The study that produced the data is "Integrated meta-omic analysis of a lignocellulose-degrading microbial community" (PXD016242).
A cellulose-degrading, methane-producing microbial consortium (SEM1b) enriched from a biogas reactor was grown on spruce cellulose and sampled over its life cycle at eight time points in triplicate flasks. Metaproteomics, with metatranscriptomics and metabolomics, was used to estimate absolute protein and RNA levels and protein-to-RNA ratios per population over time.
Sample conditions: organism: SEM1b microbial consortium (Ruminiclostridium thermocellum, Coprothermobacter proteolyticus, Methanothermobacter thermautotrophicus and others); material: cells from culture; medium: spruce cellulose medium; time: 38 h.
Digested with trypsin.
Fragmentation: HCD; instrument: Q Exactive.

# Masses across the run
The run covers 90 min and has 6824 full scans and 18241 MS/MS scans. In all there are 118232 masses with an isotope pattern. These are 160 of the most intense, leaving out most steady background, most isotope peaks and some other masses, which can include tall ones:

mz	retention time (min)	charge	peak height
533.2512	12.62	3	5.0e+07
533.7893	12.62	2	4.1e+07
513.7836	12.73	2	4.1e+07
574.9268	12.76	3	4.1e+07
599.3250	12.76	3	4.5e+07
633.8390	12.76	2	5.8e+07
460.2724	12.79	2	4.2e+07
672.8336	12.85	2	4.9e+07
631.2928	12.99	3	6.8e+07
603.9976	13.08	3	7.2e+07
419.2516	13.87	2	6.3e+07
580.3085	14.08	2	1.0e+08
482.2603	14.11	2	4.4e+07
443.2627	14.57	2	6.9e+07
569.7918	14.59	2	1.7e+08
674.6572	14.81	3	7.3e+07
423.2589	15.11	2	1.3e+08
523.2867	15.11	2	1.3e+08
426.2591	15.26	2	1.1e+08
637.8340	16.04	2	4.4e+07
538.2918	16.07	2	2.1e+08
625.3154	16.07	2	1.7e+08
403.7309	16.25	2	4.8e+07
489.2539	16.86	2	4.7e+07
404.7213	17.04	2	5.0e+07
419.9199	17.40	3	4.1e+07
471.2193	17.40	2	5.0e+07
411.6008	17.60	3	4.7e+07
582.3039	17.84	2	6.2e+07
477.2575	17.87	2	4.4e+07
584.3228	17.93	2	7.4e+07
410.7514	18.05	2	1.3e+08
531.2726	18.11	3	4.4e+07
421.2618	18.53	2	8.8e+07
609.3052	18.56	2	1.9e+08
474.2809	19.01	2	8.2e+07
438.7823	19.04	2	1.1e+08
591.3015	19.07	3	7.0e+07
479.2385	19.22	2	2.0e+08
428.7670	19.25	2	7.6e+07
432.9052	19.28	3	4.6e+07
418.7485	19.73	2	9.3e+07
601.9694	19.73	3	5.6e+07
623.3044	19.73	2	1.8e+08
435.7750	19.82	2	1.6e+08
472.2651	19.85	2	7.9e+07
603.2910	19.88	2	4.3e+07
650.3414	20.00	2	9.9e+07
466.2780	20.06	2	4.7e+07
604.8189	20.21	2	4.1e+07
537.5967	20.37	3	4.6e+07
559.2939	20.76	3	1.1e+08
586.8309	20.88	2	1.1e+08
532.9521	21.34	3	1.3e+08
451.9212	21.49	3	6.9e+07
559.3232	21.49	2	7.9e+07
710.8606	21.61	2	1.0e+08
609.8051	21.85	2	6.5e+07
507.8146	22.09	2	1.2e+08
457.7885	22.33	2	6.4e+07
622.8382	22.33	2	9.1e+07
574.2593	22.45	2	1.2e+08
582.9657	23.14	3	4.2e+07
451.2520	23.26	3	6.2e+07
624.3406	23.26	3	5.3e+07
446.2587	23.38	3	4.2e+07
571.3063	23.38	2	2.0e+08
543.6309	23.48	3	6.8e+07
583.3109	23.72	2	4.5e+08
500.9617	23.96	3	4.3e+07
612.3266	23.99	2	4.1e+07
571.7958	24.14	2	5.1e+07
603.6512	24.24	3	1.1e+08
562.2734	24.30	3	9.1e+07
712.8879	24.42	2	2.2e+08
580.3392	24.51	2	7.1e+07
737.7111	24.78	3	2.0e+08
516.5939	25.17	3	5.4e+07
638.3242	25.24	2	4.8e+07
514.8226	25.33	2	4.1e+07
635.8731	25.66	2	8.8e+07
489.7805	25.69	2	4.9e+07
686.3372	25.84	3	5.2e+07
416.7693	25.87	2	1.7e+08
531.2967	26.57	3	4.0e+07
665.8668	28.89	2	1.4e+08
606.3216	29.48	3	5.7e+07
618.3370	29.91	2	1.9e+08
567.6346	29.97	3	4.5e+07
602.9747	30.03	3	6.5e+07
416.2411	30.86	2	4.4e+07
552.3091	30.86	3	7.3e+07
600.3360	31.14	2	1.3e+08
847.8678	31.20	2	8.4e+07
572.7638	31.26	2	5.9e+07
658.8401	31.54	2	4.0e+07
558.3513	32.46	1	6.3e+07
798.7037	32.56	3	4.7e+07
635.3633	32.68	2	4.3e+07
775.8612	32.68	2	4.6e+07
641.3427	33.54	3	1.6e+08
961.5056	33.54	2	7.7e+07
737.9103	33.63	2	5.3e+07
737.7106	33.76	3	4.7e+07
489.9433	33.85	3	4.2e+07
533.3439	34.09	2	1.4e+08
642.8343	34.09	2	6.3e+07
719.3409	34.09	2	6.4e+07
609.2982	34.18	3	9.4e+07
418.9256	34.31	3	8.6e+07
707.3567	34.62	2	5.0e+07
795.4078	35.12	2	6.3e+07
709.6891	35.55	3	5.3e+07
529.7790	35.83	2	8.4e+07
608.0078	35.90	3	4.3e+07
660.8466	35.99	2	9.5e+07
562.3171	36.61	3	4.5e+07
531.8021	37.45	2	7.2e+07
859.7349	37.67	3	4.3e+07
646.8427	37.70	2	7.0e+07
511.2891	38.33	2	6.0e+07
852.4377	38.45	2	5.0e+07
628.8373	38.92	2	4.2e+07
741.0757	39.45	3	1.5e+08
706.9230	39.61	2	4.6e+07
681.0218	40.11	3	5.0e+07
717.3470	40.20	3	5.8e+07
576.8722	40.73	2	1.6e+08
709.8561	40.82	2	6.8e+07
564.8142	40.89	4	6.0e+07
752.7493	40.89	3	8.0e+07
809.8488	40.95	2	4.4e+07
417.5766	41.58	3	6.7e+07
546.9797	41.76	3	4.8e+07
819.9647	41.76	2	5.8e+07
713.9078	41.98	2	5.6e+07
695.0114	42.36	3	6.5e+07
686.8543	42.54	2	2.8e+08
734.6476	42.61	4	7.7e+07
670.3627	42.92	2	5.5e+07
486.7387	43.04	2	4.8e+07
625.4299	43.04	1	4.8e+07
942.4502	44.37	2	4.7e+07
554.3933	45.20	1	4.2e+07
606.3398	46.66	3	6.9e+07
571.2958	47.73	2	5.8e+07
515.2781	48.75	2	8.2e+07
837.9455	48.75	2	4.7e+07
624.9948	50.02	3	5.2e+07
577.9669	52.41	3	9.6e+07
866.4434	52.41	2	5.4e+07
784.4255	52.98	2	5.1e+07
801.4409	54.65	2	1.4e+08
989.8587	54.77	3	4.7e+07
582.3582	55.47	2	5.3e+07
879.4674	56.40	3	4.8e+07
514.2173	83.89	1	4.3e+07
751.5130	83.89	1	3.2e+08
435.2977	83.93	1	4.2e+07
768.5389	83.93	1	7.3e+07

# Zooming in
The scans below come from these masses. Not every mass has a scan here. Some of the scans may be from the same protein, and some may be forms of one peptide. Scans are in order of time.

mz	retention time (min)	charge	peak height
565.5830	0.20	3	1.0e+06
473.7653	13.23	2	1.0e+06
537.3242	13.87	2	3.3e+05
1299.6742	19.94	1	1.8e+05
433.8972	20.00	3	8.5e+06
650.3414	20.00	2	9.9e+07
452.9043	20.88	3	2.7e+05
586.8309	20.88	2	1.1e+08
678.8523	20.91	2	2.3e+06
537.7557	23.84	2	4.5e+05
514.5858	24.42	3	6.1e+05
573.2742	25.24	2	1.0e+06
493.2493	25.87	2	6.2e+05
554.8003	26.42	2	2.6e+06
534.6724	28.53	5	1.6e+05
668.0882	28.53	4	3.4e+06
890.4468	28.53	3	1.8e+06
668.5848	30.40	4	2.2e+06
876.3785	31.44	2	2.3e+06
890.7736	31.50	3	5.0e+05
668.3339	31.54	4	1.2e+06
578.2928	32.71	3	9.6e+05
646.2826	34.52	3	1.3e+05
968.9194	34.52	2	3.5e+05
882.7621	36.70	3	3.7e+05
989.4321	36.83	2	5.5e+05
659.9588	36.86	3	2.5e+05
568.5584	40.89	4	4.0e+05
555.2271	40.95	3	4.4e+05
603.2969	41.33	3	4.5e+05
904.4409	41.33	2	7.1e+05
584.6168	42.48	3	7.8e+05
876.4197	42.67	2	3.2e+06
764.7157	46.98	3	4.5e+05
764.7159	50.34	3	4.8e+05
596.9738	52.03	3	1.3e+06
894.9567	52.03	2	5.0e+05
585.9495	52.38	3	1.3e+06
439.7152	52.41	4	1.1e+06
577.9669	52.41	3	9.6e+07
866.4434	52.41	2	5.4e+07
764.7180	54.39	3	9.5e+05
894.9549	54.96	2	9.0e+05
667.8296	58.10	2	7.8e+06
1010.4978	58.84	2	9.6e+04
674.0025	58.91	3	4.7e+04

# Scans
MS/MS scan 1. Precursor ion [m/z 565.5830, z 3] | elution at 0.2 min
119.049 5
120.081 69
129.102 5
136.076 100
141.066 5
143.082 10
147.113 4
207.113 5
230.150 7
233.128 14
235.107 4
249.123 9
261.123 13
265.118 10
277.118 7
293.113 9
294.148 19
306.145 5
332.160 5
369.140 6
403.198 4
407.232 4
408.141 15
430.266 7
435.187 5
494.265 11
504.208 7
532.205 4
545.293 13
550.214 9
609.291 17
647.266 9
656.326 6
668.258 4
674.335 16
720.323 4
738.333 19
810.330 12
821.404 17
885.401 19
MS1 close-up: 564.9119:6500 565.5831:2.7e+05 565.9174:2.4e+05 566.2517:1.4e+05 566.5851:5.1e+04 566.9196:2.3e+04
Sequences that fit:
- AAYEDPYFEDSLM[Oxidation]K (high)
Marked peaks: 147.11 is y1; 294.15 is y2; 407.23 is y3; 494.27 is y4; 609.29 is y5; 738.33 is y6; 885.40 is y7; 143.08 is b2; 306.15 is b3; 435.19 is b4; 550.21 is b5; 647.27 is b6; 810.33 is b7; 129.10 is y1-H2O; 230.15 is y2-CH4SO; 277.12 is y2-NH3; 430.27 is y4-CH4SO; 545.29 is y5-CH4SO; 674.34 is y6-CH4SO; 720.32 is y6-H2O; 821.40 is y7-CH4SO; 532.21 is b5-H2O; 207.11 is AY-CO internal; 233.13 is PY-CO internal; 235.11 is AY internal; 261.12 is PY internal; 265.12 is YE-CO internal; 293.11 is YE internal; 408.14 is YED internal; 120.08 is imm F; 136.08 is imm Y

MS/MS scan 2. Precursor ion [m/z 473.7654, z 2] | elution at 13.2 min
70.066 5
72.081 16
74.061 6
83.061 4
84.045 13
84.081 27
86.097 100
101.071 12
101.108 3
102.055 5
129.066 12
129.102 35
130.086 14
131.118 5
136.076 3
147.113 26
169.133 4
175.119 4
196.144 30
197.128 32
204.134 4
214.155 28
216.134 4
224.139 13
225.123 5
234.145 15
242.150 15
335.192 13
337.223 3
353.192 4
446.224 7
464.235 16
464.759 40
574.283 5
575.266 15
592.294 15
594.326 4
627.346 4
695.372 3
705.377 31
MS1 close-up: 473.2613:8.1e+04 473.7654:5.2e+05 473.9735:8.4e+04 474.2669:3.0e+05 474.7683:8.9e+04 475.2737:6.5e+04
Sequences that fit:
- QILQETSK (high)
Marked peaks: 147.11 is y1; 234.15 is y2; 335.19 is y3; 464.24 is y4; 592.29 is y5; 705.38 is y6; 353.19 is y6++; 242.15 is b2; 129.10 is y1-H2O; 130.09 is y1-NH3; 216.13 is y2-H2O; 446.22 is y4-H2O; 574.28 is y5-H2O; 575.27 is y5-NH3; 224.14 is b2-H2O; 225.12 is b2-NH3; 337.22 is b3-H2O; 594.33 is b5-H2O; 695.37 is b6-H2O; 101.07 is a1; 214.16 is a2; 464.76 is parent-H2O++; 74.06 is imm T; 84.05 is imm E-H2O; 84.08 is imm K-NH3; 86.10 is imm L/I; 101.11 is imm K; 102.06 is imm E

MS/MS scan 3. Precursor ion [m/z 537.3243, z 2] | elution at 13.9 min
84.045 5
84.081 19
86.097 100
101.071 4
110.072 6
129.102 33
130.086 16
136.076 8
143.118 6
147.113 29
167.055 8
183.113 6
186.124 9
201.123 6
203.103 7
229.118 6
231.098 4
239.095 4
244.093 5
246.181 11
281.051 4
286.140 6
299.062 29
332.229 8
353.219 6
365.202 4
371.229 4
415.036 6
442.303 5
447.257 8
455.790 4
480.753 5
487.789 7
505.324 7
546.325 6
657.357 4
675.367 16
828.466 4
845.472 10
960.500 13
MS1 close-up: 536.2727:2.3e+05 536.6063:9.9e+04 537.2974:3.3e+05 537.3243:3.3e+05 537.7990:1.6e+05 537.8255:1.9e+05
Sequences that fit:
- VSK[Carbamidomethyl]M[Oxidation]LPVVK (medium)
- [Carbamidomethyl]-VSKM[Oxidation]LPVVK (very low)
Marked peaks, assuming the first: 147.11 is y1; 246.18 is y2; 442.30 is y4; 487.79 is y8++; 365.20 is b6++; 828.47 is b7; 129.10 is y1-H2O; 130.09 is y1-NH3; 455.79 is y8-CH4SO++; 505.32 is parent-CH4SO++; 84.08 is imm K-NH3; 86.10 is imm L/I

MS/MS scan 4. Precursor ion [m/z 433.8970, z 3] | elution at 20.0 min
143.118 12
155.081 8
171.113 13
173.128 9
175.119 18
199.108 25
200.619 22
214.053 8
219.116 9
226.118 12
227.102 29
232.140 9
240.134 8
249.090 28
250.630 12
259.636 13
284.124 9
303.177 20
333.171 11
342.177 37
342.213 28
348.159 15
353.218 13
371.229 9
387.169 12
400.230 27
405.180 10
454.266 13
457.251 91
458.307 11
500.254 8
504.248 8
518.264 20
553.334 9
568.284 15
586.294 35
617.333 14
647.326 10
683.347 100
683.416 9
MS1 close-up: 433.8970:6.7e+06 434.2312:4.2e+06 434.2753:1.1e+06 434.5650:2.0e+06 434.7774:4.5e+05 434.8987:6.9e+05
Sequences that fit:
- IGVTM[Oxidation]VPEGPAGR (high)
Marked peaks: 175.12 is y1; 232.14 is y2; 303.18 is y3; 400.23 is y4; 200.62 is y4++; 457.25 is y5; 586.29 is y6; 683.35 is y7; 342.18 is y7++; 171.11 is b2; 371.23 is b4; 518.26 is b5; 617.33 is b6; 568.28 is y6-H2O; 333.17 is y7-H2O++; 353.22 is b4-H2O; 454.27 is b5-CH4SO; 500.25 is b5-H2O; 553.33 is b6-CH4SO; 143.12 is a2; 155.08 is GP internal; 199.11 is PE-CO internal; 226.12 is GPA internal; 227.10 is PE internal; 249.09 is TM[Oxidation] internal; 284.12 is PEG internal; 348.16 is VTM[Oxidation] internal; 405.18 is GVTM[Oxidation] internal

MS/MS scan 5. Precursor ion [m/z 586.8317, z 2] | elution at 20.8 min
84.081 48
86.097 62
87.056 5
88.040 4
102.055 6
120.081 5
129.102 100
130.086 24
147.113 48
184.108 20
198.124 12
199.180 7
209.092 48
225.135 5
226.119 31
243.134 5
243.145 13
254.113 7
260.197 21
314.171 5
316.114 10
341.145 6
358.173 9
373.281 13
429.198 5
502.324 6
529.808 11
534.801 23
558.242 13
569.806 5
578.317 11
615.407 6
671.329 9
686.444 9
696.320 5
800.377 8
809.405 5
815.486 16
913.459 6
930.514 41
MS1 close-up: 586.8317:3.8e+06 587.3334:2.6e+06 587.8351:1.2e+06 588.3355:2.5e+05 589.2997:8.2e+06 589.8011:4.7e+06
Sequences that fit: none found

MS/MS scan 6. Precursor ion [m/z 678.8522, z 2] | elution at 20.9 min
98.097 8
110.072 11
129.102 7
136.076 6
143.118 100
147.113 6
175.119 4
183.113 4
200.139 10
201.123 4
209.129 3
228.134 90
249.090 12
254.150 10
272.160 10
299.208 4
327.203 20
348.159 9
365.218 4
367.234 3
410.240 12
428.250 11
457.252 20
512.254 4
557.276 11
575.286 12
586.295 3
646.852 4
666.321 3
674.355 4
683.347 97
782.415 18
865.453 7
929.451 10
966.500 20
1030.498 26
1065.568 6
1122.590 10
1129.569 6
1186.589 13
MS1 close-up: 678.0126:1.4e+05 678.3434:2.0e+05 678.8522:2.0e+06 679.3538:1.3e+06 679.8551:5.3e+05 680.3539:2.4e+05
Against scan 4, this peptide measures about 57.02 Da heavier. Recurring here: scan 4's y1, y5, y6 and y7. Moved by the same mass: that scan's b2 to 228.13, b4 to 428.25, b5 to 575.29, b6 to 674.36.
Sequences that fit:
- [Carbamidomethyl]-IGVTM[Oxidation]VPEGPAGR (fairly high)
Marked peaks: 175.12 is y1; 457.25 is y5; 586.30 is y6; 683.35 is y7; 782.42 is y8; 929.45 is y9; 1030.50 is y10; 1129.57 is y11; 1186.59 is y12; 228.13 is b2; 327.20 is b3; 428.25 is b4; 575.29 is b5; 674.36 is b6; 666.32 is y7-NH3; 865.45 is y9-CH4SO; 966.50 is y10-CH4SO; 1065.57 is y11-CH4SO; 1122.59 is y12-CH4SO; 410.24 is b4-H2O; 557.28 is b5-H2O; 143.12 is a1; 200.14 is a2; 299.21 is a3; 646.85 is parent-CH4SO++; 183.11 is VT-H2O internal; 201.12 is VT internal; 249.09 is TM[Oxidation] internal; 348.16 is VTM[Oxidation] internal

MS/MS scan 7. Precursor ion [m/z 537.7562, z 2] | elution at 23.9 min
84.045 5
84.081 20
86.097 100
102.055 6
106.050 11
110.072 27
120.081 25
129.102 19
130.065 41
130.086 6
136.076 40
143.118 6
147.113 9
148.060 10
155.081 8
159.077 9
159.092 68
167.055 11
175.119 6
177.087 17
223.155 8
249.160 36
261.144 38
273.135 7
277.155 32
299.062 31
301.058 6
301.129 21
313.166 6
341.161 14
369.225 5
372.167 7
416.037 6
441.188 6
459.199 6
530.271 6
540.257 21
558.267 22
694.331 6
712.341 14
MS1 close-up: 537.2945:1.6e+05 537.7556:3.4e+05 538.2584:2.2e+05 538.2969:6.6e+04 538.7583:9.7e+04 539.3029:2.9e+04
Sequences that fit:
- HYASVPGWAS (high)
Marked peaks: 106.05 is y1; 177.09 is y2; 301.13 is b2; 372.17 is b3; 459.20 is b4; 558.27 is b5; 712.34 is b7; 159.08 is y2-H2O; 441.19 is b4-H2O; 540.26 is b5-H2O; 694.33 is b7-H2O; 273.14 is a2; 530.27 is a5; 341.16 is PGW internal; 110.07 is imm H; 136.08 is imm Y; 159.09 is imm W

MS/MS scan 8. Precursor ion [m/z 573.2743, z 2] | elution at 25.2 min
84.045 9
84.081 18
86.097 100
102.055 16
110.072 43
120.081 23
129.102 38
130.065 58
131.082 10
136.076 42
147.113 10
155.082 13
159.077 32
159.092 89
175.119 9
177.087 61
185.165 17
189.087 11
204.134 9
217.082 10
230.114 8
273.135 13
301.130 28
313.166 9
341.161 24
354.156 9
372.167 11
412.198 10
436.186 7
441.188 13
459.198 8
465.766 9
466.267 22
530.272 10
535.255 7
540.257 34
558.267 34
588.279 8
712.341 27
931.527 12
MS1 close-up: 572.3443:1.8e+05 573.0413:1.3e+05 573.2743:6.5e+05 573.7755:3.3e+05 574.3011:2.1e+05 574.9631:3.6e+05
Compared with scan 7, this peptide measures about 71.04 Da heavier. Shared peaks include that scan's b2, b3, b4, b5 and b7. Moved by the same mass: scan 7's y1 to 177.09 (y2 here).
Sequences that fit:
- HYASVPGWASA (high)
Marked peaks: 177.09 is y2; 588.28 is y6; 301.13 is b2; 372.17 is b3; 459.20 is b4; 558.27 is b5; 712.34 is b7; 159.08 is y2-H2O; 230.11 is y3-H2O; 354.16 is b3-H2O; 441.19 is b4-H2O; 540.26 is b5-H2O; 273.14 is a2; 530.27 is a5; 155.08 is PG internal; 341.16 is PGW internal; 412.20 is PGWA internal; 110.07 is imm H; 136.08 is imm Y; 159.09 is imm W

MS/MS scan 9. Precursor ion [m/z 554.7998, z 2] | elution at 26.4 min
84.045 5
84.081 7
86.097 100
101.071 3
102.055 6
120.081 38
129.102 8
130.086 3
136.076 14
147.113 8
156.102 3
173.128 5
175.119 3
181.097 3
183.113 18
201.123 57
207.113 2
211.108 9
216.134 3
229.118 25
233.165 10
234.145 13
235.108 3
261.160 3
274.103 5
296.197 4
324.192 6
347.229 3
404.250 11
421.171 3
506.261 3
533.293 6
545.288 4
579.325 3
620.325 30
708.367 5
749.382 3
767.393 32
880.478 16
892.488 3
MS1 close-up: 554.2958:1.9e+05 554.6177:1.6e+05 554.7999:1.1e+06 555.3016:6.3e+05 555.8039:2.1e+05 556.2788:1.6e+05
Sequences that fit:
- EVIFSEGLSK (high)
Marked peaks: 147.11 is y1; 234.15 is y2; 347.23 is y3; 404.25 is y4; 533.29 is y5; 620.33 is y6; 767.39 is y7; 880.48 is y8; 229.12 is b2; 129.10 is y1-H2O; 130.09 is y1-NH3; 216.13 is y2-H2O; 749.38 is y7-H2O; 211.11 is b2-H2O; 324.19 is b3-H2O; 102.06 is a1; 201.12 is a2; 207.11 is FS-CO internal; 233.17 is IF-CO internal; 235.11 is FS internal; 261.16 is IF internal; 274.10 is SEG internal; 421.17 is FSEG internal; 84.05 is imm E-H2O; 84.08 is imm K-NH3; 86.10 is imm L/I; 120.08 is imm F

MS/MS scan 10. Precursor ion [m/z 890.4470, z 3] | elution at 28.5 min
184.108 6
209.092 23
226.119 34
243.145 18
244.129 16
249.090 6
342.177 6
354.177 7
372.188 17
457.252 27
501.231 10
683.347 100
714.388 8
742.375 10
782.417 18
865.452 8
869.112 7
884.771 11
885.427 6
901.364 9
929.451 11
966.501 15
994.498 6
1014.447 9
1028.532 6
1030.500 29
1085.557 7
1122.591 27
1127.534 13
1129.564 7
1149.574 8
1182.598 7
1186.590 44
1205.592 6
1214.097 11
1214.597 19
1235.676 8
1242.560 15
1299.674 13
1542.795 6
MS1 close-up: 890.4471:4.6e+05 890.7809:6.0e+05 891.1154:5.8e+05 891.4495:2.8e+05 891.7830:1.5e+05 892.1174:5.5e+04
Relative to scan 6, this peptide measures about 1312.63 Da heavier. Recurring here: that scan's y5, y7, y8, y9, y10, y11 and y12.
Sequences that fit:
- NKEENGNDLIDKIGVTM[Oxidation]VPEGPAGR (high)
Marked peaks: 457.25 is y5; 683.35 is y7; 342.18 is y7++; 782.42 is y8; 929.45 is y9; 1030.50 is y10; 1129.56 is y11; 1186.59 is y12; 1299.67 is y13; 714.39 is y14++; 1542.80 is y15; 1149.57 is y22++; 1214.10 is y23++; 243.15 is b2; 372.19 is b3; 501.23 is b4; 901.36 is b8; 1014.45 is b9; 1127.53 is b10; 1242.56 is b11; 742.38 is b13++; 865.45 is y9-CH4SO; 966.50 is y10-CH4SO; 1122.59 is y12-CH4SO; 1235.68 is y13-CH4SO; 1205.59 is y23-NH3++; 226.12 is b2-NH3; 354.18 is b3-H2O; 869.11 is parent-CH4SO+++; 884.77 is parent-NH3+++; 244.13 is DK internal; 249.09 is TM[Oxidation] internal; 1214.60 is y23++ 13C

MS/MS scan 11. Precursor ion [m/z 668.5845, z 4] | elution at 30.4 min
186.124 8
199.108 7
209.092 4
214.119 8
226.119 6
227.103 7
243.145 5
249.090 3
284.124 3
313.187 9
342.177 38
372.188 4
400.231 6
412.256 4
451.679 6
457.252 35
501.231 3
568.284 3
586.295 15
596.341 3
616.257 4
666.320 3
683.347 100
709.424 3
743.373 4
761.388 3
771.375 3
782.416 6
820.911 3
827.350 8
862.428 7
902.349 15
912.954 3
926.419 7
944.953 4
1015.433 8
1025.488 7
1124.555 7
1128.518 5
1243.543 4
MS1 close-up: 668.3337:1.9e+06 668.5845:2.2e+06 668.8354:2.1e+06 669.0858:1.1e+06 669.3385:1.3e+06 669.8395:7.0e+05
Sequences that fit:
- NKEEN[Deamidated]GNDLIDKIGVTM[Oxidation]VPEGPAGR isolated at M+1 (fairly high)
Marked peaks: 400.23 is y4; 457.25 is y5; 586.30 is y6; 683.35 is y7; 342.18 is y7++; 782.42 is y8; 243.15 is b2; 372.19 is b3; 501.23 is b4; 616.26 is b5; 902.35 is b8; 451.68 is b8++; 1015.43 is b9; 1128.52 is b10; 1243.54 is b11; 771.38 is b14++; 820.91 is b15++; 944.95 is b17++; 568.28 is y6-H2O; 666.32 is y7-NH3; 226.12 is b2-NH3; 862.43 is b16-H2O++; 199.11 is PE-CO internal; 209.09 is PE-H2O internal; 227.10 is PE internal; 249.09 is TM[Oxidation] internal; 284.12 is PEG internal

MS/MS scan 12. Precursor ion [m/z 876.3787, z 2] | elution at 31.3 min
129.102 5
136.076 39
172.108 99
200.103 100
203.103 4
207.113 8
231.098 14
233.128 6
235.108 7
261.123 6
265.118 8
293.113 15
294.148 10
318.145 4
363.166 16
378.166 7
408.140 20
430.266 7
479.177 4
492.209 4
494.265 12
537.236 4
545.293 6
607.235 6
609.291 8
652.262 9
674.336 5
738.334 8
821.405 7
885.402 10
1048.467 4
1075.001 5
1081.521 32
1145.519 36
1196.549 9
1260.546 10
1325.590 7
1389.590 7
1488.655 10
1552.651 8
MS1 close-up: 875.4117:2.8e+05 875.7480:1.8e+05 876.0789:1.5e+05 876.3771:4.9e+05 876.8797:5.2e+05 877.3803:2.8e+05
Against scan 1, the neutral mass is about 57.02 Da heavier. Recurring here: scan 1's y2, y4, y5, y6 and y7. Shifted by that mass: that scan's b2 to 200.10, b3 to 363.17, b4 to 492.21, b5 to 607.24.
Sequences that fit:
- [Carbamidomethyl]-AAYEDPYFEDSLM[Oxidation]K (medium)
Marked peaks: 294.15 is y2; 494.27 is y4; 609.29 is y5; 738.33 is y6; 885.40 is y7; 1048.47 is y8; 1145.52 is y9; 1260.55 is y10; 1389.59 is y11; 1552.65 is y12; 200.10 is b2; 363.17 is b3; 492.21 is b4; 607.24 is b5; 129.10 is y1-H2O; 430.27 is y4-CH4SO; 545.29 is y5-CH4SO; 674.34 is y6-CH4SO; 821.41 is y7-CH4SO; 1081.52 is y9-CH4SO; 1196.55 is y10-CH4SO; 1325.59 is y11-CH4SO; 1488.66 is y12-CH4SO; 172.11 is a2; 207.11 is AY-CO internal; 233.13 is PY-CO internal; 235.11 is AY internal; 261.12 is PY internal; 265.12 is YE-CO internal; 293.11 is YE internal; 408.14 is YED internal; 479.18 is AYED internal; 537.24 is PYFE internal; 652.26 is PYFED internal; 136.08 is imm Y

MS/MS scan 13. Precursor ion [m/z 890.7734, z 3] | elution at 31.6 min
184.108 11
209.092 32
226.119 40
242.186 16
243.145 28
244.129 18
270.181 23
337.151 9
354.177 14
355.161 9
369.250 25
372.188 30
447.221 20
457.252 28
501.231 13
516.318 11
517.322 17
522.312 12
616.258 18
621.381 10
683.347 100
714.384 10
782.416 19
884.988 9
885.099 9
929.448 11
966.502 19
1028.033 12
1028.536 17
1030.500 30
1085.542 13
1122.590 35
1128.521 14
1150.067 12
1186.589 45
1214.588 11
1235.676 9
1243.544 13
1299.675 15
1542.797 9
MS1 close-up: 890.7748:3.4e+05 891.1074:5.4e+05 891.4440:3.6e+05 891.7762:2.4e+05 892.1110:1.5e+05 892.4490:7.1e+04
Compared with scan 10, this peptide measures about 0.98 Da heavier. Recurring here: that scan's y7, y8, y9, y10, y12, y13, y14++ and y15. Shifted by that mass, divided by the ion's charge: scan 10's b10 to 1128.52, b11 to 1243.54, y22++ to 1150.07, y23++ to 1214.59.
Sequences that fit:
- NKEEN[Deamidated]GNDLIDKIGVTM[Oxidation]VPEGPAGR (high)
Marked peaks: 457.25 is y5; 683.35 is y7; 782.42 is y8; 929.45 is y9; 1030.50 is y10; 1186.59 is y12; 1299.68 is y13; 714.38 is y14++; 1542.80 is y15; 884.99 is y17++; 1028.03 is y20++; 1085.54 is y21++; 1150.07 is y22++; 1214.59 is y23++; 243.15 is b2; 372.19 is b3; 501.23 is b4; 616.26 is b5; 1128.52 is b10; 1243.54 is b11; 966.50 is y10-CH4SO; 1122.59 is y12-CH4SO; 1235.68 is y13-CH4SO; 226.12 is b2-NH3; 354.18 is b3-H2O; 355.16 is b3-NH3; 885.10 is parent-NH3+++; 242.19 is KI internal; 244.13 is DK internal; 270.18 is IGV internal; 1028.54 is y20++ 13C

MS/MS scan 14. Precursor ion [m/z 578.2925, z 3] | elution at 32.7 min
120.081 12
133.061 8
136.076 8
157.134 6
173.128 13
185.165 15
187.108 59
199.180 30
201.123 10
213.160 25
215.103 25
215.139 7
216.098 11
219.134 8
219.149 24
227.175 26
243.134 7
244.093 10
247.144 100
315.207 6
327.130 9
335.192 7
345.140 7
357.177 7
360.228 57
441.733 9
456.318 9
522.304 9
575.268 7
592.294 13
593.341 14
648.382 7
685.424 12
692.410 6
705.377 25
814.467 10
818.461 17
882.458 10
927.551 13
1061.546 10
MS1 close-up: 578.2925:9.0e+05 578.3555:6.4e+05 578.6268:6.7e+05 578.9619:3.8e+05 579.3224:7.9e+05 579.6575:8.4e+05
Sequences that fit:
- DVESQIN[Deamidated]QILQETSK (low)
- DVESQINQ[Deamidated]ILQETSK (low)
Marked peaks, assuming the first: 335.19 is y3; 592.29 is y5; 705.38 is y6; 818.46 is y7; 1061.55 is y9; 215.10 is b2; 575.27 is y5-NH3; 187.11 is a2; 327.13 is ESQ-H2O internal; 345.14 is ESQ internal; 357.18 is QIN[Deamidated] internal

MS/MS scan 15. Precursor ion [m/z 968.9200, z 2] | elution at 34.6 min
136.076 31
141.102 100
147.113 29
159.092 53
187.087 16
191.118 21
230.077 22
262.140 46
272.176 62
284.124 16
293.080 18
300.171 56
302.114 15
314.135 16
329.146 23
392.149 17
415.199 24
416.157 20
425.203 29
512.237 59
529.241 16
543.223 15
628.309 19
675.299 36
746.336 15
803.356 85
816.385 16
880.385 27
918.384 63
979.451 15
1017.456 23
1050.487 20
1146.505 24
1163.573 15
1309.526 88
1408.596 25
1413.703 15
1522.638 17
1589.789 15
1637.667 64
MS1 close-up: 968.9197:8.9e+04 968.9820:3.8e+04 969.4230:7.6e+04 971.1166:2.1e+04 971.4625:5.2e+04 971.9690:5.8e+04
Sequences that fit:
- IWDNVM[Dioxidation]EVDGAYSYDK (fairly high)
Marked peaks: 147.11 is y1; 262.14 is y2; 425.20 is y3; 512.24 is y4; 675.30 is y5; 746.34 is y6; 803.36 is y7; 918.38 is y8; 1017.46 is y9; 1146.51 is y10; 1309.53 is y11; 1408.60 is y12; 1522.64 is y13; 1637.67 is y14; 300.17 is b2; 415.20 is b3; 529.24 is b4; 628.31 is b5; 272.18 is a2; 230.08 is DN internal; 293.08 is M[Dioxidation]E internal; 302.11 is WD internal; 329.15 is DNV internal; 392.15 is VM[Dioxidation]E internal; 416.16 is WDN internal; 136.08 is imm Y; 159.09 is imm W

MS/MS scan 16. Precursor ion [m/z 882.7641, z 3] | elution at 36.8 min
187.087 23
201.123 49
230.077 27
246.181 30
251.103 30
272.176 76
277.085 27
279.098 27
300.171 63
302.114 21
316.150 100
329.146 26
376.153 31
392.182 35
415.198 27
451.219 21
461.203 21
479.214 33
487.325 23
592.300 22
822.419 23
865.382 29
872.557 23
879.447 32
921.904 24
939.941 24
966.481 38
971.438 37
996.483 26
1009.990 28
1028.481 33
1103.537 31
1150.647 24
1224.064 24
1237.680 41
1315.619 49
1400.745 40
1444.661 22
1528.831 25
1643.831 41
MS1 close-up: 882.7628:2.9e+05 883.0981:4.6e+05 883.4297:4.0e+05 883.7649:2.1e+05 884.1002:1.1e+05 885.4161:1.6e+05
Sequences that fit:
- IWDNVM[Oxidation]EVDGAYSYDK[Carbamidomethyl]TVQIVK (medium)
Marked peaks: 246.18 is y2; 487.33 is y4; 872.56 is y7; 1150.65 is y9; 1237.68 is y10; 1400.75 is y11; 1643.83 is y14; 822.42 is y14++; 1009.99 is y17++; 300.17 is b2; 415.20 is b3; 272.18 is a2; 329.15 is DNV internal; 376.15 is VM[Oxidation]E internal

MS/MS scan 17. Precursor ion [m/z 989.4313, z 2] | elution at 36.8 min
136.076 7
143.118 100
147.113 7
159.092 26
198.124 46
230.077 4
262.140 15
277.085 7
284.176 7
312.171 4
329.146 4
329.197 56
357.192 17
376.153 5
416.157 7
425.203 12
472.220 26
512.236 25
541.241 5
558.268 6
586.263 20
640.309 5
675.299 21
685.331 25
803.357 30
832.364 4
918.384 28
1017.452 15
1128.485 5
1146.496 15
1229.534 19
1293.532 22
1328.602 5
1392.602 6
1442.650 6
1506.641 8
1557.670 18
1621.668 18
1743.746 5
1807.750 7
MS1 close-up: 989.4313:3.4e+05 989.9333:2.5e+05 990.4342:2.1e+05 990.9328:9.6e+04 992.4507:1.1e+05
Relative to scan 15, the neutral mass is about 41.02 Da heavier. The peaks in common include that scan's y2, y3, y4, y5, y7, y8, y9 and y10.
Sequences that fit:
- [Carbamidomethyl]-IWDNVM[Oxidation]EVDGAYSYDK (fairly high)
Marked peaks: 147.11 is y1; 262.14 is y2; 425.20 is y3; 512.24 is y4; 675.30 is y5; 803.36 is y7; 918.38 is y8; 1017.45 is y9; 1146.50 is y10; 1293.53 is y11; 1392.60 is y12; 1506.64 is y13; 1621.67 is y14; 1807.75 is y15; 357.19 is b2; 472.22 is b3; 586.26 is b4; 685.33 is b5; 832.36 is b6; 1128.49 is y10-H2O; 1229.53 is y11-CH4SO; 1328.60 is y12-CH4SO; 1442.65 is y13-CH4SO; 1557.67 is y14-CH4SO; 1743.75 is y15-CH4SO; 143.12 is a1; 329.20 is a2; 558.27 is a4; 230.08 is DN internal; 277.09 is M[Oxidation]E internal; 329.15 is DNV internal; 376.15 is VM[Oxidation]E internal; 416.16 is WDN internal; 136.08 is imm Y; 159.09 is imm W

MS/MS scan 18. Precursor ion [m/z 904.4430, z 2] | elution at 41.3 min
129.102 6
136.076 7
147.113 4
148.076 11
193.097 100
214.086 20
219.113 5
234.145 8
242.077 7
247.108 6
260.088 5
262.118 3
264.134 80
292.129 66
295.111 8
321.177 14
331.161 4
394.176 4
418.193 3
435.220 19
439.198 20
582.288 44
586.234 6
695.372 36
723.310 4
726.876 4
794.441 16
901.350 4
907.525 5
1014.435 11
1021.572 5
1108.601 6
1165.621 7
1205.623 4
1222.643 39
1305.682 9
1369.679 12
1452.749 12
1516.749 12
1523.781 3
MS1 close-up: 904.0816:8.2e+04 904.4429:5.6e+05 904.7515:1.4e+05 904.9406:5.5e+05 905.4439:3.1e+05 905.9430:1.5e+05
Sequences that fit:
- [Carbamidomethyl]-YAFM[Oxidation]GGSNLVIFNSSK (medium)
Marked peaks: 147.11 is y1; 234.15 is y2; 321.18 is y3; 435.22 is y4; 582.29 is y5; 695.37 is y6; 794.44 is y7; 907.53 is y8; 1021.57 is y9; 1108.60 is y10; 1165.62 is y11; 1222.64 is y12; 1369.68 is y13; 1516.75 is y14; 292.13 is b2; 439.20 is b3; 586.23 is b4; 901.35 is b8; 1014.44 is b9; 129.10 is y1-H2O; 418.19 is y4-NH3; 1205.62 is y12-NH3; 1305.68 is y13-CH4SO; 1452.75 is y14-CH4SO; 1523.78 is y15-CH4SO; 723.31 is b7-CH4SO; 193.10 is a1; 264.13 is a2; 219.11 is AF internal; 262.12 is FN internal; 295.11 is FM[Oxidation] internal; 136.08 is imm Y

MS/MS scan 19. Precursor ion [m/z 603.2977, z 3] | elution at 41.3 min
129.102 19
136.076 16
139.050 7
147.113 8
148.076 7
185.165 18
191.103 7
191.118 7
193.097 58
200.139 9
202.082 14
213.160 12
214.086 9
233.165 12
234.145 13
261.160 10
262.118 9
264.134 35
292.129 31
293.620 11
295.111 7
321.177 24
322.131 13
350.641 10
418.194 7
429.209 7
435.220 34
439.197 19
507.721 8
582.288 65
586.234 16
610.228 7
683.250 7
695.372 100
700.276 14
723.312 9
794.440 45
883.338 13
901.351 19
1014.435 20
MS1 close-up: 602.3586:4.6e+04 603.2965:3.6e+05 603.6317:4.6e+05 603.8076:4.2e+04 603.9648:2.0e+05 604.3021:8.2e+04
Sequences that fit:
- [Carbamidomethyl]-YAFM[Oxidation]GGSNLVIFNSSK (medium)
Marked peaks: 147.11 is y1; 234.15 is y2; 321.18 is y3; 435.22 is y4; 582.29 is y5; 695.37 is y6; 794.44 is y7; 292.13 is b2; 439.20 is b3; 586.23 is b4; 700.28 is b6; 901.35 is b8; 1014.44 is b9; 129.10 is y1-H2O; 418.19 is y4-NH3; 723.31 is b7-CH4SO; 883.34 is b8-H2O; 193.10 is a1; 264.13 is a2; 185.17 is LV-CO internal; 202.08 is SN internal; 213.16 is LV internal; 233.17 is IF-CO internal; 261.16 is IF internal; 262.12 is FN internal; 295.11 is FM[Oxidation] internal; 136.08 is imm Y

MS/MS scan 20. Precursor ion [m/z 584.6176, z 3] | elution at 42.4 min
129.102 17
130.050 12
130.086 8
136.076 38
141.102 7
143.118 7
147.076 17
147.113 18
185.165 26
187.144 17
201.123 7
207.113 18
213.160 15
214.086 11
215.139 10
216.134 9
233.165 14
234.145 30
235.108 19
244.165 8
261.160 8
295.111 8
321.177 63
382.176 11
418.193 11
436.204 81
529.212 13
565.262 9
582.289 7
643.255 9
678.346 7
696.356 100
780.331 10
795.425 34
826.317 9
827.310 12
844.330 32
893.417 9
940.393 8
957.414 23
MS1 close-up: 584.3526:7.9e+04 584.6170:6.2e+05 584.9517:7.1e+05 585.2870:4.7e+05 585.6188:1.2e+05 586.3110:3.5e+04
Sequences that fit:
- YAFM[Oxidation]GGSNLVIFN[Deamidated]SSK (fairly high)
Marked peaks: 147.11 is y1; 234.15 is y2; 321.18 is y3; 436.20 is y4; 696.36 is y6; 795.43 is y7; 235.11 is b2; 382.18 is b3; 529.21 is b4; 643.26 is b6; 844.33 is b8; 957.41 is b9; 129.10 is y1-H2O; 130.09 is y1-NH3; 216.13 is y2-H2O; 418.19 is y4-H2O; 565.26 is y5-H2O; 678.35 is y6-H2O; 780.33 is b8-CH4SO; 826.32 is b8-H2O; 827.31 is b8-NH3; 893.42 is b9-CH4SO; 940.39 is b9-NH3; 207.11 is a2; 185.17 is LV-CO internal; 213.16 is LV internal; 233.17 is IF-CO internal; 261.16 is IF internal; 295.11 is FM[Oxidation] internal; 136.08 is imm Y

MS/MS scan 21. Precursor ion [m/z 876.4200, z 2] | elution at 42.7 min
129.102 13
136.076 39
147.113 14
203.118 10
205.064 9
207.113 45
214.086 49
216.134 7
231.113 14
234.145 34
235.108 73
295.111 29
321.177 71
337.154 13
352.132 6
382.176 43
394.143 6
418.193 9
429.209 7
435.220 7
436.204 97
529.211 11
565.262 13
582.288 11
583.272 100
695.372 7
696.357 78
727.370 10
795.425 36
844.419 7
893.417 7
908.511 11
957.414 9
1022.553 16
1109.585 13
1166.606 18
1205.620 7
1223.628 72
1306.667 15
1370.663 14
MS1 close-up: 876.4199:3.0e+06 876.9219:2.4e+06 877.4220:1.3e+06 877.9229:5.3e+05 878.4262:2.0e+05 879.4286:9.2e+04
The same neutral mass as scan 20, in a different charge state and at about the same time. Recurring here: scan 20's b4, b9, y1, y2, y3, y4, y6 and y7.
Sequences that fit:
- YAFM[Oxidation]GGSNLVIFN[Deamidated]SSK (high)
Marked peaks: 147.11 is y1; 234.15 is y2; 321.18 is y3; 436.20 is y4; 583.27 is y5; 696.36 is y6; 795.43 is y7; 908.51 is y8; 1022.55 is y9; 1109.59 is y10; 1166.61 is y11; 1223.63 is y12; 1370.66 is y13; 235.11 is b2; 382.18 is b3; 529.21 is b4; 957.41 is b9; 129.10 is y1-H2O; 216.13 is y2-H2O; 418.19 is y4-H2O; 565.26 is y5-H2O; 1205.62 is y12-H2O; 1306.67 is y13-CH4SO; 893.42 is b9-CH4SO; 207.11 is a2; 844.42 is parent-CH4SO++; 205.06 is M[Oxidation]G internal; 295.11 is FM[Oxidation] internal; 352.13 is FM[Oxidation]G internal; 136.08 is imm Y

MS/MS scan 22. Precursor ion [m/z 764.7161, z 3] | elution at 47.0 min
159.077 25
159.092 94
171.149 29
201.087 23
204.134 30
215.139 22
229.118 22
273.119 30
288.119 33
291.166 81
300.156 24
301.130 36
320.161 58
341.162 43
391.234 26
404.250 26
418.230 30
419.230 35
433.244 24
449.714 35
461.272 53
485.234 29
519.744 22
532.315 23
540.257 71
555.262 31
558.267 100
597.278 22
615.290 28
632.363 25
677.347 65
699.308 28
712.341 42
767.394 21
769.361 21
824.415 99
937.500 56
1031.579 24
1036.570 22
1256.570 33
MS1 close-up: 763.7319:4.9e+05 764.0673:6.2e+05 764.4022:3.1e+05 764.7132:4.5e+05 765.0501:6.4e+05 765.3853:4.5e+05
Sequences that fit: no reliable match

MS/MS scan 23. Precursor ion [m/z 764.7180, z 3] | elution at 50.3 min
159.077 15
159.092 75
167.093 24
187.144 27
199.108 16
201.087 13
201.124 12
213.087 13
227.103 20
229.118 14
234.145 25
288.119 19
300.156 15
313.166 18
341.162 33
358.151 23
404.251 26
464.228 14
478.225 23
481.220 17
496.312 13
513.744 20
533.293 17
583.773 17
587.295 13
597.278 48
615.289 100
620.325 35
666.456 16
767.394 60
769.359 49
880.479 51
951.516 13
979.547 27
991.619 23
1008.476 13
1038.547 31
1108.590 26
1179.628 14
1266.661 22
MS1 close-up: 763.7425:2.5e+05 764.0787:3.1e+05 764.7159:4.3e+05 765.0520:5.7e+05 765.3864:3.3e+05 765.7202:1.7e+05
Sequences that fit:
- [Carbamidomethyl]-HYASVPGWASAEVIFSEGLSK (low)
- H[Carbamidomethyl]YASVPGWASAEVIFSEGLSK (very low)
Marked peaks, assuming the first: 234.15 is y2; 404.25 is y4; 533.29 is y5; 620.33 is y6; 767.39 is y7; 880.48 is y8; 979.55 is y9; 1108.59 is y10; 1179.63 is y11; 1266.66 is y12; 358.15 is b2; 615.29 is b5; 769.36 is b7; 478.23 is b8++; 513.74 is b9++; 597.28 is b5-H2O; 1008.48 is b9-H2O; 583.77 is b11-H2O++; 167.09 is a1; 587.30 is a5; 159.08 is AS internal; 201.09 is AE internal; 201.12 is LS internal; 229.12 is EV internal; 288.12 is SAE internal; 300.16 is AEV internal; 341.16 is PGW internal; 159.09 is imm W

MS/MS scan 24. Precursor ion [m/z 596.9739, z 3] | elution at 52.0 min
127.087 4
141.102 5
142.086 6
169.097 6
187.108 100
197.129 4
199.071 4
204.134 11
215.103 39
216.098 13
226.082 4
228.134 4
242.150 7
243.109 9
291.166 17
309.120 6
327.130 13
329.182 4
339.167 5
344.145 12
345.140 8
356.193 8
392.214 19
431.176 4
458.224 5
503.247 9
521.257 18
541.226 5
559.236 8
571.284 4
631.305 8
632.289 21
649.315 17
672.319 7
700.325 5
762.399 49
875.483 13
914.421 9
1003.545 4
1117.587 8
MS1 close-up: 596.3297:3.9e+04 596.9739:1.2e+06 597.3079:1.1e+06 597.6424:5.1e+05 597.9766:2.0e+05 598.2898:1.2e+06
Sequences that fit: unknown

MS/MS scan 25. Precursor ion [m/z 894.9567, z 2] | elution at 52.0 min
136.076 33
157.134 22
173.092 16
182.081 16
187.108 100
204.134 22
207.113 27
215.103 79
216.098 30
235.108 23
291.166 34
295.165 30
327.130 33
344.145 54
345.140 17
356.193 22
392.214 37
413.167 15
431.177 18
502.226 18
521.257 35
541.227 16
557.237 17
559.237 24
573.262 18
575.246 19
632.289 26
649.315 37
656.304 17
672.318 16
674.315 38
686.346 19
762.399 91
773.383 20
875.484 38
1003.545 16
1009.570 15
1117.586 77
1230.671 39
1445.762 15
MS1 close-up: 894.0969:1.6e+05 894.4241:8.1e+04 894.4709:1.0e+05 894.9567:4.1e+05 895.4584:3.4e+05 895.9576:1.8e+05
Sequences that fit: unknown

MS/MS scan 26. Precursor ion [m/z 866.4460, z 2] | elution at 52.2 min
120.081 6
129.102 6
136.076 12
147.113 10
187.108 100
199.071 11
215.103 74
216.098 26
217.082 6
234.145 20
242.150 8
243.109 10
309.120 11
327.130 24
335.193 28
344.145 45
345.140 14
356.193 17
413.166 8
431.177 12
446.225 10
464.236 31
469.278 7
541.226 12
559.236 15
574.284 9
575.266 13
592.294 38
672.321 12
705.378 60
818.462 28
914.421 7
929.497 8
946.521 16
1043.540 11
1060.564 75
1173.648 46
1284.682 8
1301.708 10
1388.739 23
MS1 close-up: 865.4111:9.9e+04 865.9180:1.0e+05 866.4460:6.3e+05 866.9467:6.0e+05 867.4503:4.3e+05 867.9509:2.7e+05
Relative to scan 2, the neutral mass is about 785.36 Da heavier. Shared peaks include scan 2's y1, y2, y3, y4, y5 and y6.
Sequences that fit:
- DVESQINQILQETSK (high)
Marked peaks: 147.11 is y1; 234.15 is y2; 335.19 is y3; 464.24 is y4; 592.29 is y5; 705.38 is y6; 818.46 is y7; 946.52 is y8; 1060.56 is y9; 1173.65 is y10; 1301.71 is y11; 1388.74 is y12; 215.10 is b2; 344.15 is b3; 431.18 is b4; 559.24 is b5; 672.32 is b6; 914.42 is b8; 129.10 is y1-H2O; 446.23 is y4-H2O; 574.28 is y5-H2O; 575.27 is y5-NH3; 929.50 is y8-NH3; 1043.54 is y9-NH3; 1284.68 is y11-NH3; 413.17 is b4-H2O; 541.23 is b5-H2O; 187.11 is a2; 199.07 is ES-H2O internal; 216.10 is SQ internal; 217.08 is ES internal; 242.15 is QI internal; 243.11 is NQ internal; 327.13 is ESQ-H2O internal; 345.14 is ESQ internal; 356.19 is QIN internal; 469.28 is INQI internal

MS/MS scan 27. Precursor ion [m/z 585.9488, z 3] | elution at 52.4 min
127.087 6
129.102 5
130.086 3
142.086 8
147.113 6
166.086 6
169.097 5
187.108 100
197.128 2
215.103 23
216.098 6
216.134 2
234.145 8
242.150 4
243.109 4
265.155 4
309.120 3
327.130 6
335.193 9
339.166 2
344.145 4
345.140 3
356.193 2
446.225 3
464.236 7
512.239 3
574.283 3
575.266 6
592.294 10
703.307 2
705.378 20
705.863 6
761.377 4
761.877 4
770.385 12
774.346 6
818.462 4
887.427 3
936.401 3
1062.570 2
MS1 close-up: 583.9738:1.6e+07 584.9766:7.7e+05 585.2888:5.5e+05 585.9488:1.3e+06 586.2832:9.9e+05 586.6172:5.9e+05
Relative to scan 26, the neutral mass is about 23.95 Da heavier. Shared peaks include scan 26's b2, y1, y2, y3, y4, y5, y6 and y7.
Sequences that fit:
- DVESQINQILQETSK + an aluminium ion in place of three protons (+23.958 Da) (site open) (fairly high)
Marked peaks: 147.11 is y1; 234.15 is y2; 335.19 is y3; 464.24 is y4; 592.29 is y5; 705.38 is y6; 818.46 is y7; 215.10 is b2; 129.10 is y1-H2O; 130.09 is y1-NH3; 216.13 is y2-H2O; 446.23 is y4-H2O; 574.28 is y5-H2O; 575.27 is y5-NH3; 187.11 is a2; 216.10 is SQ internal; 242.15 is QI internal; 243.11 is NQ internal; 356.19 is QIN internal

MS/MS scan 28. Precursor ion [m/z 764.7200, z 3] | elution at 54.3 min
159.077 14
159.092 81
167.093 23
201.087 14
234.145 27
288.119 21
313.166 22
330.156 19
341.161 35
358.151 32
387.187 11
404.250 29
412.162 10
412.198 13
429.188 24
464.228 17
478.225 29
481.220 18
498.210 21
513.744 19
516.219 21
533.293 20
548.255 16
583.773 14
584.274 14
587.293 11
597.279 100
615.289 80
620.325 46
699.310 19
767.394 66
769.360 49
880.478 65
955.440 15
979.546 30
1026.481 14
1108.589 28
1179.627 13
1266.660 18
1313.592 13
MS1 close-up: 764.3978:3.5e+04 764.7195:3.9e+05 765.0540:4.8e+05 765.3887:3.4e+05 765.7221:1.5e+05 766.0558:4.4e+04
Sequences that fit:
- [Carbamidomethyl]-HYASVPGWASAEVIFSEGLSK (low)
- H[Carbamidomethyl]YASVPGWASAEVIFSEGLSK (very low)
Marked peaks, assuming the first: 234.15 is y2; 404.25 is y4; 533.29 is y5; 620.33 is y6; 767.39 is y7; 880.48 is y8; 979.55 is y9; 1108.59 is y10; 1179.63 is y11; 1266.66 is y12; 358.15 is b2; 429.19 is b3; 516.22 is b4; 615.29 is b5; 769.36 is b7; 955.44 is b8; 478.23 is b8++; 1026.48 is b9; 513.74 is b9++; 1313.59 is b12; 498.21 is b4-H2O; 597.28 is b5-H2O; 548.26 is b10-H2O++; 583.77 is b11-H2O++; 167.09 is a1; 330.16 is a2; 587.29 is a5; 159.08 is AS internal; 201.09 is AE internal; 288.12 is SAE internal; 341.16 is PGW internal; 387.19 is SAEV internal; 412.20 is PGWA internal; 159.09 is imm W; 584.27 is b11-H2O++ 13C

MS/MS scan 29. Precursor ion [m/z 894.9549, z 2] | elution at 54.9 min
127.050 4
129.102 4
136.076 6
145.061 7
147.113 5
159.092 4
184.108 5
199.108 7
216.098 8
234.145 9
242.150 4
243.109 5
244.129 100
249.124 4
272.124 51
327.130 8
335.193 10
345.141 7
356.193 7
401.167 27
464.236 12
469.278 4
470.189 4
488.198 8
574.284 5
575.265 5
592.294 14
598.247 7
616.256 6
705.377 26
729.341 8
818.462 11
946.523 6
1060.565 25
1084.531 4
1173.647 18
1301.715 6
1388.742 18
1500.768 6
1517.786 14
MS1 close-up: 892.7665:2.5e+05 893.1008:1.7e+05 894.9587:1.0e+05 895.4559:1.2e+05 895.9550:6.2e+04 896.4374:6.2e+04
Compared with scan 26, this peptide measures about 57.02 Da heavier. The peaks in common include scan 26's y5, y6, y7, y8, y9, y10, y11 and y12. Moved by the same mass: scan 26's b2 to 272.12, b3 to 401.17, b4 to 488.20, b5 to 616.26, b6 to 729.34.
Sequences that fit:
- [Carbamidomethyl]-DVESQINQILQETSK (medium)
- D[Carbamidomethyl]VESQINQILQETSK (very low)
Marked peaks, assuming the first: 147.11 is y1; 234.15 is y2; 335.19 is y3; 464.24 is y4; 592.29 is y5; 705.38 is y6; 818.46 is y7; 946.52 is y8; 1060.57 is y9; 1173.65 is y10; 1301.72 is y11; 1388.74 is y12; 1517.79 is y13; 272.12 is b2; 401.17 is b3; 488.20 is b4; 616.26 is b5; 729.34 is b6; 1084.53 is b9; 129.10 is y1-H2O; 574.28 is y5-H2O; 575.27 is y5-NH3; 470.19 is b4-H2O; 598.25 is b5-H2O; 145.06 is a1; 244.13 is a2; 216.10 is SQ internal; 242.15 is QI internal; 243.11 is NQ internal; 327.13 is ESQ-H2O internal; 345.14 is ESQ internal; 356.19 is QIN internal; 469.28 is INQI internal

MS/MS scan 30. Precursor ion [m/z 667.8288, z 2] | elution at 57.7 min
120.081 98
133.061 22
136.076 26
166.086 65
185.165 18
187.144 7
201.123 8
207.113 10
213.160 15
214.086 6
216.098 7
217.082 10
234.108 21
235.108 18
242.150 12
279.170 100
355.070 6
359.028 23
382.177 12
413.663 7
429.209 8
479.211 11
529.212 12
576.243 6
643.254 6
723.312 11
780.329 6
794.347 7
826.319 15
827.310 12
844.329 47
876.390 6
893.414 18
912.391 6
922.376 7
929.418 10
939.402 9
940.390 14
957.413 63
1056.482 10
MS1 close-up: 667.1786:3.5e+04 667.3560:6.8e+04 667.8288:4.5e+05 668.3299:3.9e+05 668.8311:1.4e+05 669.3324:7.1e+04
Relative to scan 21, this peptide measures about 417.18 Da lighter. The peaks in common include that scan's b2, b3, b4 and b9. Moved by the same mass: scan 21's y5 to 166.09 (y1 here), y6 to 279.17 (y2 here).
Sequences that fit:
- YAFM[Oxidation]GGSNLVIF (high)
Marked peaks: 166.09 is y1; 279.17 is y2; 235.11 is b2; 382.18 is b3; 529.21 is b4; 643.25 is b6; 844.33 is b8; 957.41 is b9; 1056.48 is b10; 780.33 is b8-CH4SO; 826.32 is b8-H2O; 827.31 is b8-NH3; 893.41 is b9-CH4SO; 939.40 is b9-H2O; 940.39 is b9-NH3; 207.11 is a2; 929.42 is a9; 185.17 is LV-CO internal; 213.16 is LV internal; 120.08 is imm F; 136.08 is imm Y

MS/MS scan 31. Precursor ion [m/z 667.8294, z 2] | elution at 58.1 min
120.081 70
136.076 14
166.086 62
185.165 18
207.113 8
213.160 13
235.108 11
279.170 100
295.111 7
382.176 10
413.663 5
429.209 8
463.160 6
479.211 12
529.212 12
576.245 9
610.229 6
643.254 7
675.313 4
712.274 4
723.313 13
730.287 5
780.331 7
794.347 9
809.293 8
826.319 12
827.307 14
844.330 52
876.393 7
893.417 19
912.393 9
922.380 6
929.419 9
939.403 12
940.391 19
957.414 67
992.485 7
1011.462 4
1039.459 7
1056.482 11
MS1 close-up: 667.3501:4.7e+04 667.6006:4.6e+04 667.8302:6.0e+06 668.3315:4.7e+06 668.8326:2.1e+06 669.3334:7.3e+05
Same precursor as scan 30 and at about the same time. Recurring here: that scan's b3, b4, b6, b8, b9, b10, y1 and y2.
Sequences that fit:
- YAFM[Oxidation]GGSNLVIF (high)
Marked peaks: 166.09 is y1; 279.17 is y2; 235.11 is b2; 382.18 is b3; 529.21 is b4; 643.25 is b6; 730.29 is b7; 844.33 is b8; 957.41 is b9; 1056.48 is b10; 712.27 is b7-H2O; 780.33 is b8-CH4SO; 826.32 is b8-H2O; 827.31 is b8-NH3; 893.42 is b9-CH4SO; 939.40 is b9-H2O; 940.39 is b9-NH3; 992.49 is b10-CH4SO; 1039.46 is b10-NH3; 207.11 is a2; 929.42 is a9; 185.17 is LV-CO internal; 213.16 is LV internal; 295.11 is FM[Oxidation] internal; 120.08 is imm F; 136.08 is imm Y

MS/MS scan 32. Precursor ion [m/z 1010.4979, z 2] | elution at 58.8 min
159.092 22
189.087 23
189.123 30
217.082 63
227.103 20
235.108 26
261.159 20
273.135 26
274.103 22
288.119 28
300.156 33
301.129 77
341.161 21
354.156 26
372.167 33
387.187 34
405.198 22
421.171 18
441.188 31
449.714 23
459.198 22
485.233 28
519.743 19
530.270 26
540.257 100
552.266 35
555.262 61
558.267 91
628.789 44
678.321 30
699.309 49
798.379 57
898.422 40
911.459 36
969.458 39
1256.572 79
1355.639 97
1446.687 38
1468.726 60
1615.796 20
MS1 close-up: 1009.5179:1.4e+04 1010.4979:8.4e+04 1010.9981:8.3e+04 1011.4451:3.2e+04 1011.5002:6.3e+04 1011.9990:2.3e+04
Compared with scan 8, the neutral mass is about 874.45 Da heavier. Recurring here: that scan's b2, b3, b4 and b5.
Sequences that fit:
- HYASVPGWASAEVIFSEGL (high)
Marked peaks: 189.12 is y2; 405.20 is y4; 552.27 is y5; 301.13 is b2; 372.17 is b3; 459.20 is b4; 558.27 is b5; 898.42 is b8; 969.46 is b9; 485.23 is b9++; 1256.57 is b12; 628.79 is b12++; 1355.64 is b13; 678.32 is b13++; 1468.73 is b14; 1615.80 is b15; 300.16 is y3-H2O; 387.19 is y4-H2O; 354.16 is b3-H2O; 441.19 is b4-H2O; 540.26 is b5-H2O; 519.74 is b10-H2O++; 555.26 is b11-H2O++; 273.14 is a2; 530.27 is a5; 189.09 is SE-CO internal; 217.08 is SE internal; 235.11 is YA internal; 261.16 is IF internal; 274.10 is SEG internal; 288.12 is SAE internal; 341.16 is PGW internal; 421.17 is FSEG internal; 159.09 is imm W

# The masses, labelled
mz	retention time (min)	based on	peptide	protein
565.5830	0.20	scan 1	AAYEDPYFEDSLM[Oxidation]K	Extracellular solute-binding protein family 1 (A3DE73)
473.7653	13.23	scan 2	QILQETSK	Extracellular solute-binding protein family 1 (A3DE73)
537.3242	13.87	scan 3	VSK[Carbamidomethyl]M[Oxidation]LPVVK (uncertain)	Extracellular solute-binding protein family 1 (A3DE73), if the peptide is right
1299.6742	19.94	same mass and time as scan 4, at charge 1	IGVTM[Oxidation]VPEGPAGR	Extracellular solute-binding protein family 1 (A3DE73)
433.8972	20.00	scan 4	IGVTM[Oxidation]VPEGPAGR	Extracellular solute-binding protein family 1 (A3DE73)
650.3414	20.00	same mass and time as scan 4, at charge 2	IGVTM[Oxidation]VPEGPAGR	Extracellular solute-binding protein family 1 (A3DE73)
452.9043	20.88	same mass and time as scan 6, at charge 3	[Carbamidomethyl]-IGVTM[Oxidation]VPEGPAGR	Extracellular solute-binding protein family 1 (A3DE73)
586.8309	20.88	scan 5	unknown	-
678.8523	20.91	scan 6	[Carbamidomethyl]-IGVTM[Oxidation]VPEGPAGR	Extracellular solute-binding protein family 1 (A3DE73)
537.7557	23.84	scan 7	HYASVPGWAS	Extracellular solute-binding protein family 1 (A3DE73)
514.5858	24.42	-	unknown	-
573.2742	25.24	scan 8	HYASVPGWASA	Extracellular solute-binding protein family 1 (A3DE73)
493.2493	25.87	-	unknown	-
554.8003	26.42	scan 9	EVIFSEGLSK	Extracellular solute-binding protein family 1 (A3DE73)
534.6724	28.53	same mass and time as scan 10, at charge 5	NKEENGNDLIDKIGVTM[Oxidation]VPEGPAGR	Extracellular solute-binding protein family 1 (A3DE73)
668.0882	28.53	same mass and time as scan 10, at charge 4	NKEENGNDLIDKIGVTM[Oxidation]VPEGPAGR	Extracellular solute-binding protein family 1 (A3DE73)
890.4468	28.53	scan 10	NKEENGNDLIDKIGVTM[Oxidation]VPEGPAGR	Extracellular solute-binding protein family 1 (A3DE73)
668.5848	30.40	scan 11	NKEEN[Deamidated]GNDLIDKIGVTM[Oxidation]VPEGPAGR isolated at M+1	Extracellular solute-binding protein family 1 (A3DE73)
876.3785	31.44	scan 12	[Carbamidomethyl]-AAYEDPYFEDSLM[Oxidation]K (uncertain)	Extracellular solute-binding protein family 1 (A3DE73), if the peptide is right
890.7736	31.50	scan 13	NKEEN[Deamidated]GNDLIDKIGVTM[Oxidation]VPEGPAGR	Extracellular solute-binding protein family 1 (A3DE73)
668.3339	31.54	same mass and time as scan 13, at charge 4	NKEEN[Deamidated]GNDLIDKIGVTM[Oxidation]VPEGPAGR	Extracellular solute-binding protein family 1 (A3DE73)
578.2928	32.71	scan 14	DVESQIN[Deamidated]QILQETSK (site uncertain)	Extracellular solute-binding protein family 1 (A3DE73)
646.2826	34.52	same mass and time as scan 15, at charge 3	IWDNVM[Dioxidation]EVDGAYSYDK	Extracellular solute-binding protein family 1 (A3DE73)
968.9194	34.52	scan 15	IWDNVM[Dioxidation]EVDGAYSYDK	Extracellular solute-binding protein family 1 (A3DE73)
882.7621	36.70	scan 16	IWDNVM[Oxidation]EVDGAYSYDK[Carbamidomethyl]TVQIVK (uncertain)	Extracellular solute-binding protein family 1 (A3DE73), if the peptide is right
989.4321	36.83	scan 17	[Carbamidomethyl]-IWDNVM[Oxidation]EVDGAYSYDK	Extracellular solute-binding protein family 1 (A3DE73)
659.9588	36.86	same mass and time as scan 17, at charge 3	[Carbamidomethyl]-IWDNVM[Oxidation]EVDGAYSYDK	Extracellular solute-binding protein family 1 (A3DE73)
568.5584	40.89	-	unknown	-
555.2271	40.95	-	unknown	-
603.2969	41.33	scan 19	[Carbamidomethyl]-YAFM[Oxidation]GGSNLVIFNSSK (uncertain)	Extracellular solute-binding protein family 1 (A3DE73), if the peptide is right
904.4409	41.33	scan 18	[Carbamidomethyl]-YAFM[Oxidation]GGSNLVIFNSSK (uncertain)	Extracellular solute-binding protein family 1 (A3DE73), if the peptide is right
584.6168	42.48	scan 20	YAFM[Oxidation]GGSNLVIFN[Deamidated]SSK	Extracellular solute-binding protein family 1 (A3DE73)
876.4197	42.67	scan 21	YAFM[Oxidation]GGSNLVIFN[Deamidated]SSK	Extracellular solute-binding protein family 1 (A3DE73)
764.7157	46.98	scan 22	unknown	-
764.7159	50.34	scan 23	[Carbamidomethyl]-HYASVPGWASAEVIFSEGLSK (only a guess)	Extracellular solute-binding protein family 1 (A3DE73), if the peptide is right
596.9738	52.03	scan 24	unknown	-
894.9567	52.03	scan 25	unknown	-
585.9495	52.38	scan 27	DVESQINQILQETSK + an aluminium ion in place of three protons (+23.958 Da) (site open)	Extracellular solute-binding protein family 1 (A3DE73)
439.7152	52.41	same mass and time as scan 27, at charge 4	DVESQINQILQETSK + an aluminium ion in place of three protons (+23.958 Da) (site open)	Extracellular solute-binding protein family 1 (A3DE73)
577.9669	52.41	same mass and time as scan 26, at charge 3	DVESQINQILQETSK	Extracellular solute-binding protein family 1 (A3DE73)
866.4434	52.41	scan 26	DVESQINQILQETSK	Extracellular solute-binding protein family 1 (A3DE73)
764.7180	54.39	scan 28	[Carbamidomethyl]-HYASVPGWASAEVIFSEGLSK (only a guess)	Extracellular solute-binding protein family 1 (A3DE73), if the peptide is right
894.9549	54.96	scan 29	[Carbamidomethyl]-DVESQINQILQETSK (uncertain)	Extracellular solute-binding protein family 1 (A3DE73), if the peptide is right
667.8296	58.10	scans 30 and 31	YAFM[Oxidation]GGSNLVIF	Extracellular solute-binding protein family 1 (A3DE73)
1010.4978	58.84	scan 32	HYASVPGWASAEVIFSEGL	Extracellular solute-binding protein family 1 (A3DE73)
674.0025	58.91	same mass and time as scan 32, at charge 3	HYASVPGWASAEVIFSEGL	Extracellular solute-binding protein family 1 (A3DE73)

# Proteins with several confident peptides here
- Scans 1, 2, 4, 6, 7, 8, 9, 10, 11, 13, 14, 15, 17, 20, 21, 26, 27, 30, 31 and 32: 12 peptides of Extracellular solute-binding protein family 1 (Cthe_1020, A3DE73, Acetivibrio thermocellus). These scans cover residues 304-344, 377-390, 402-438 and 445-459 of its 459 residues. Scans 3, 12, 16, 18, 19, 23, 28 and 29 may belong here too.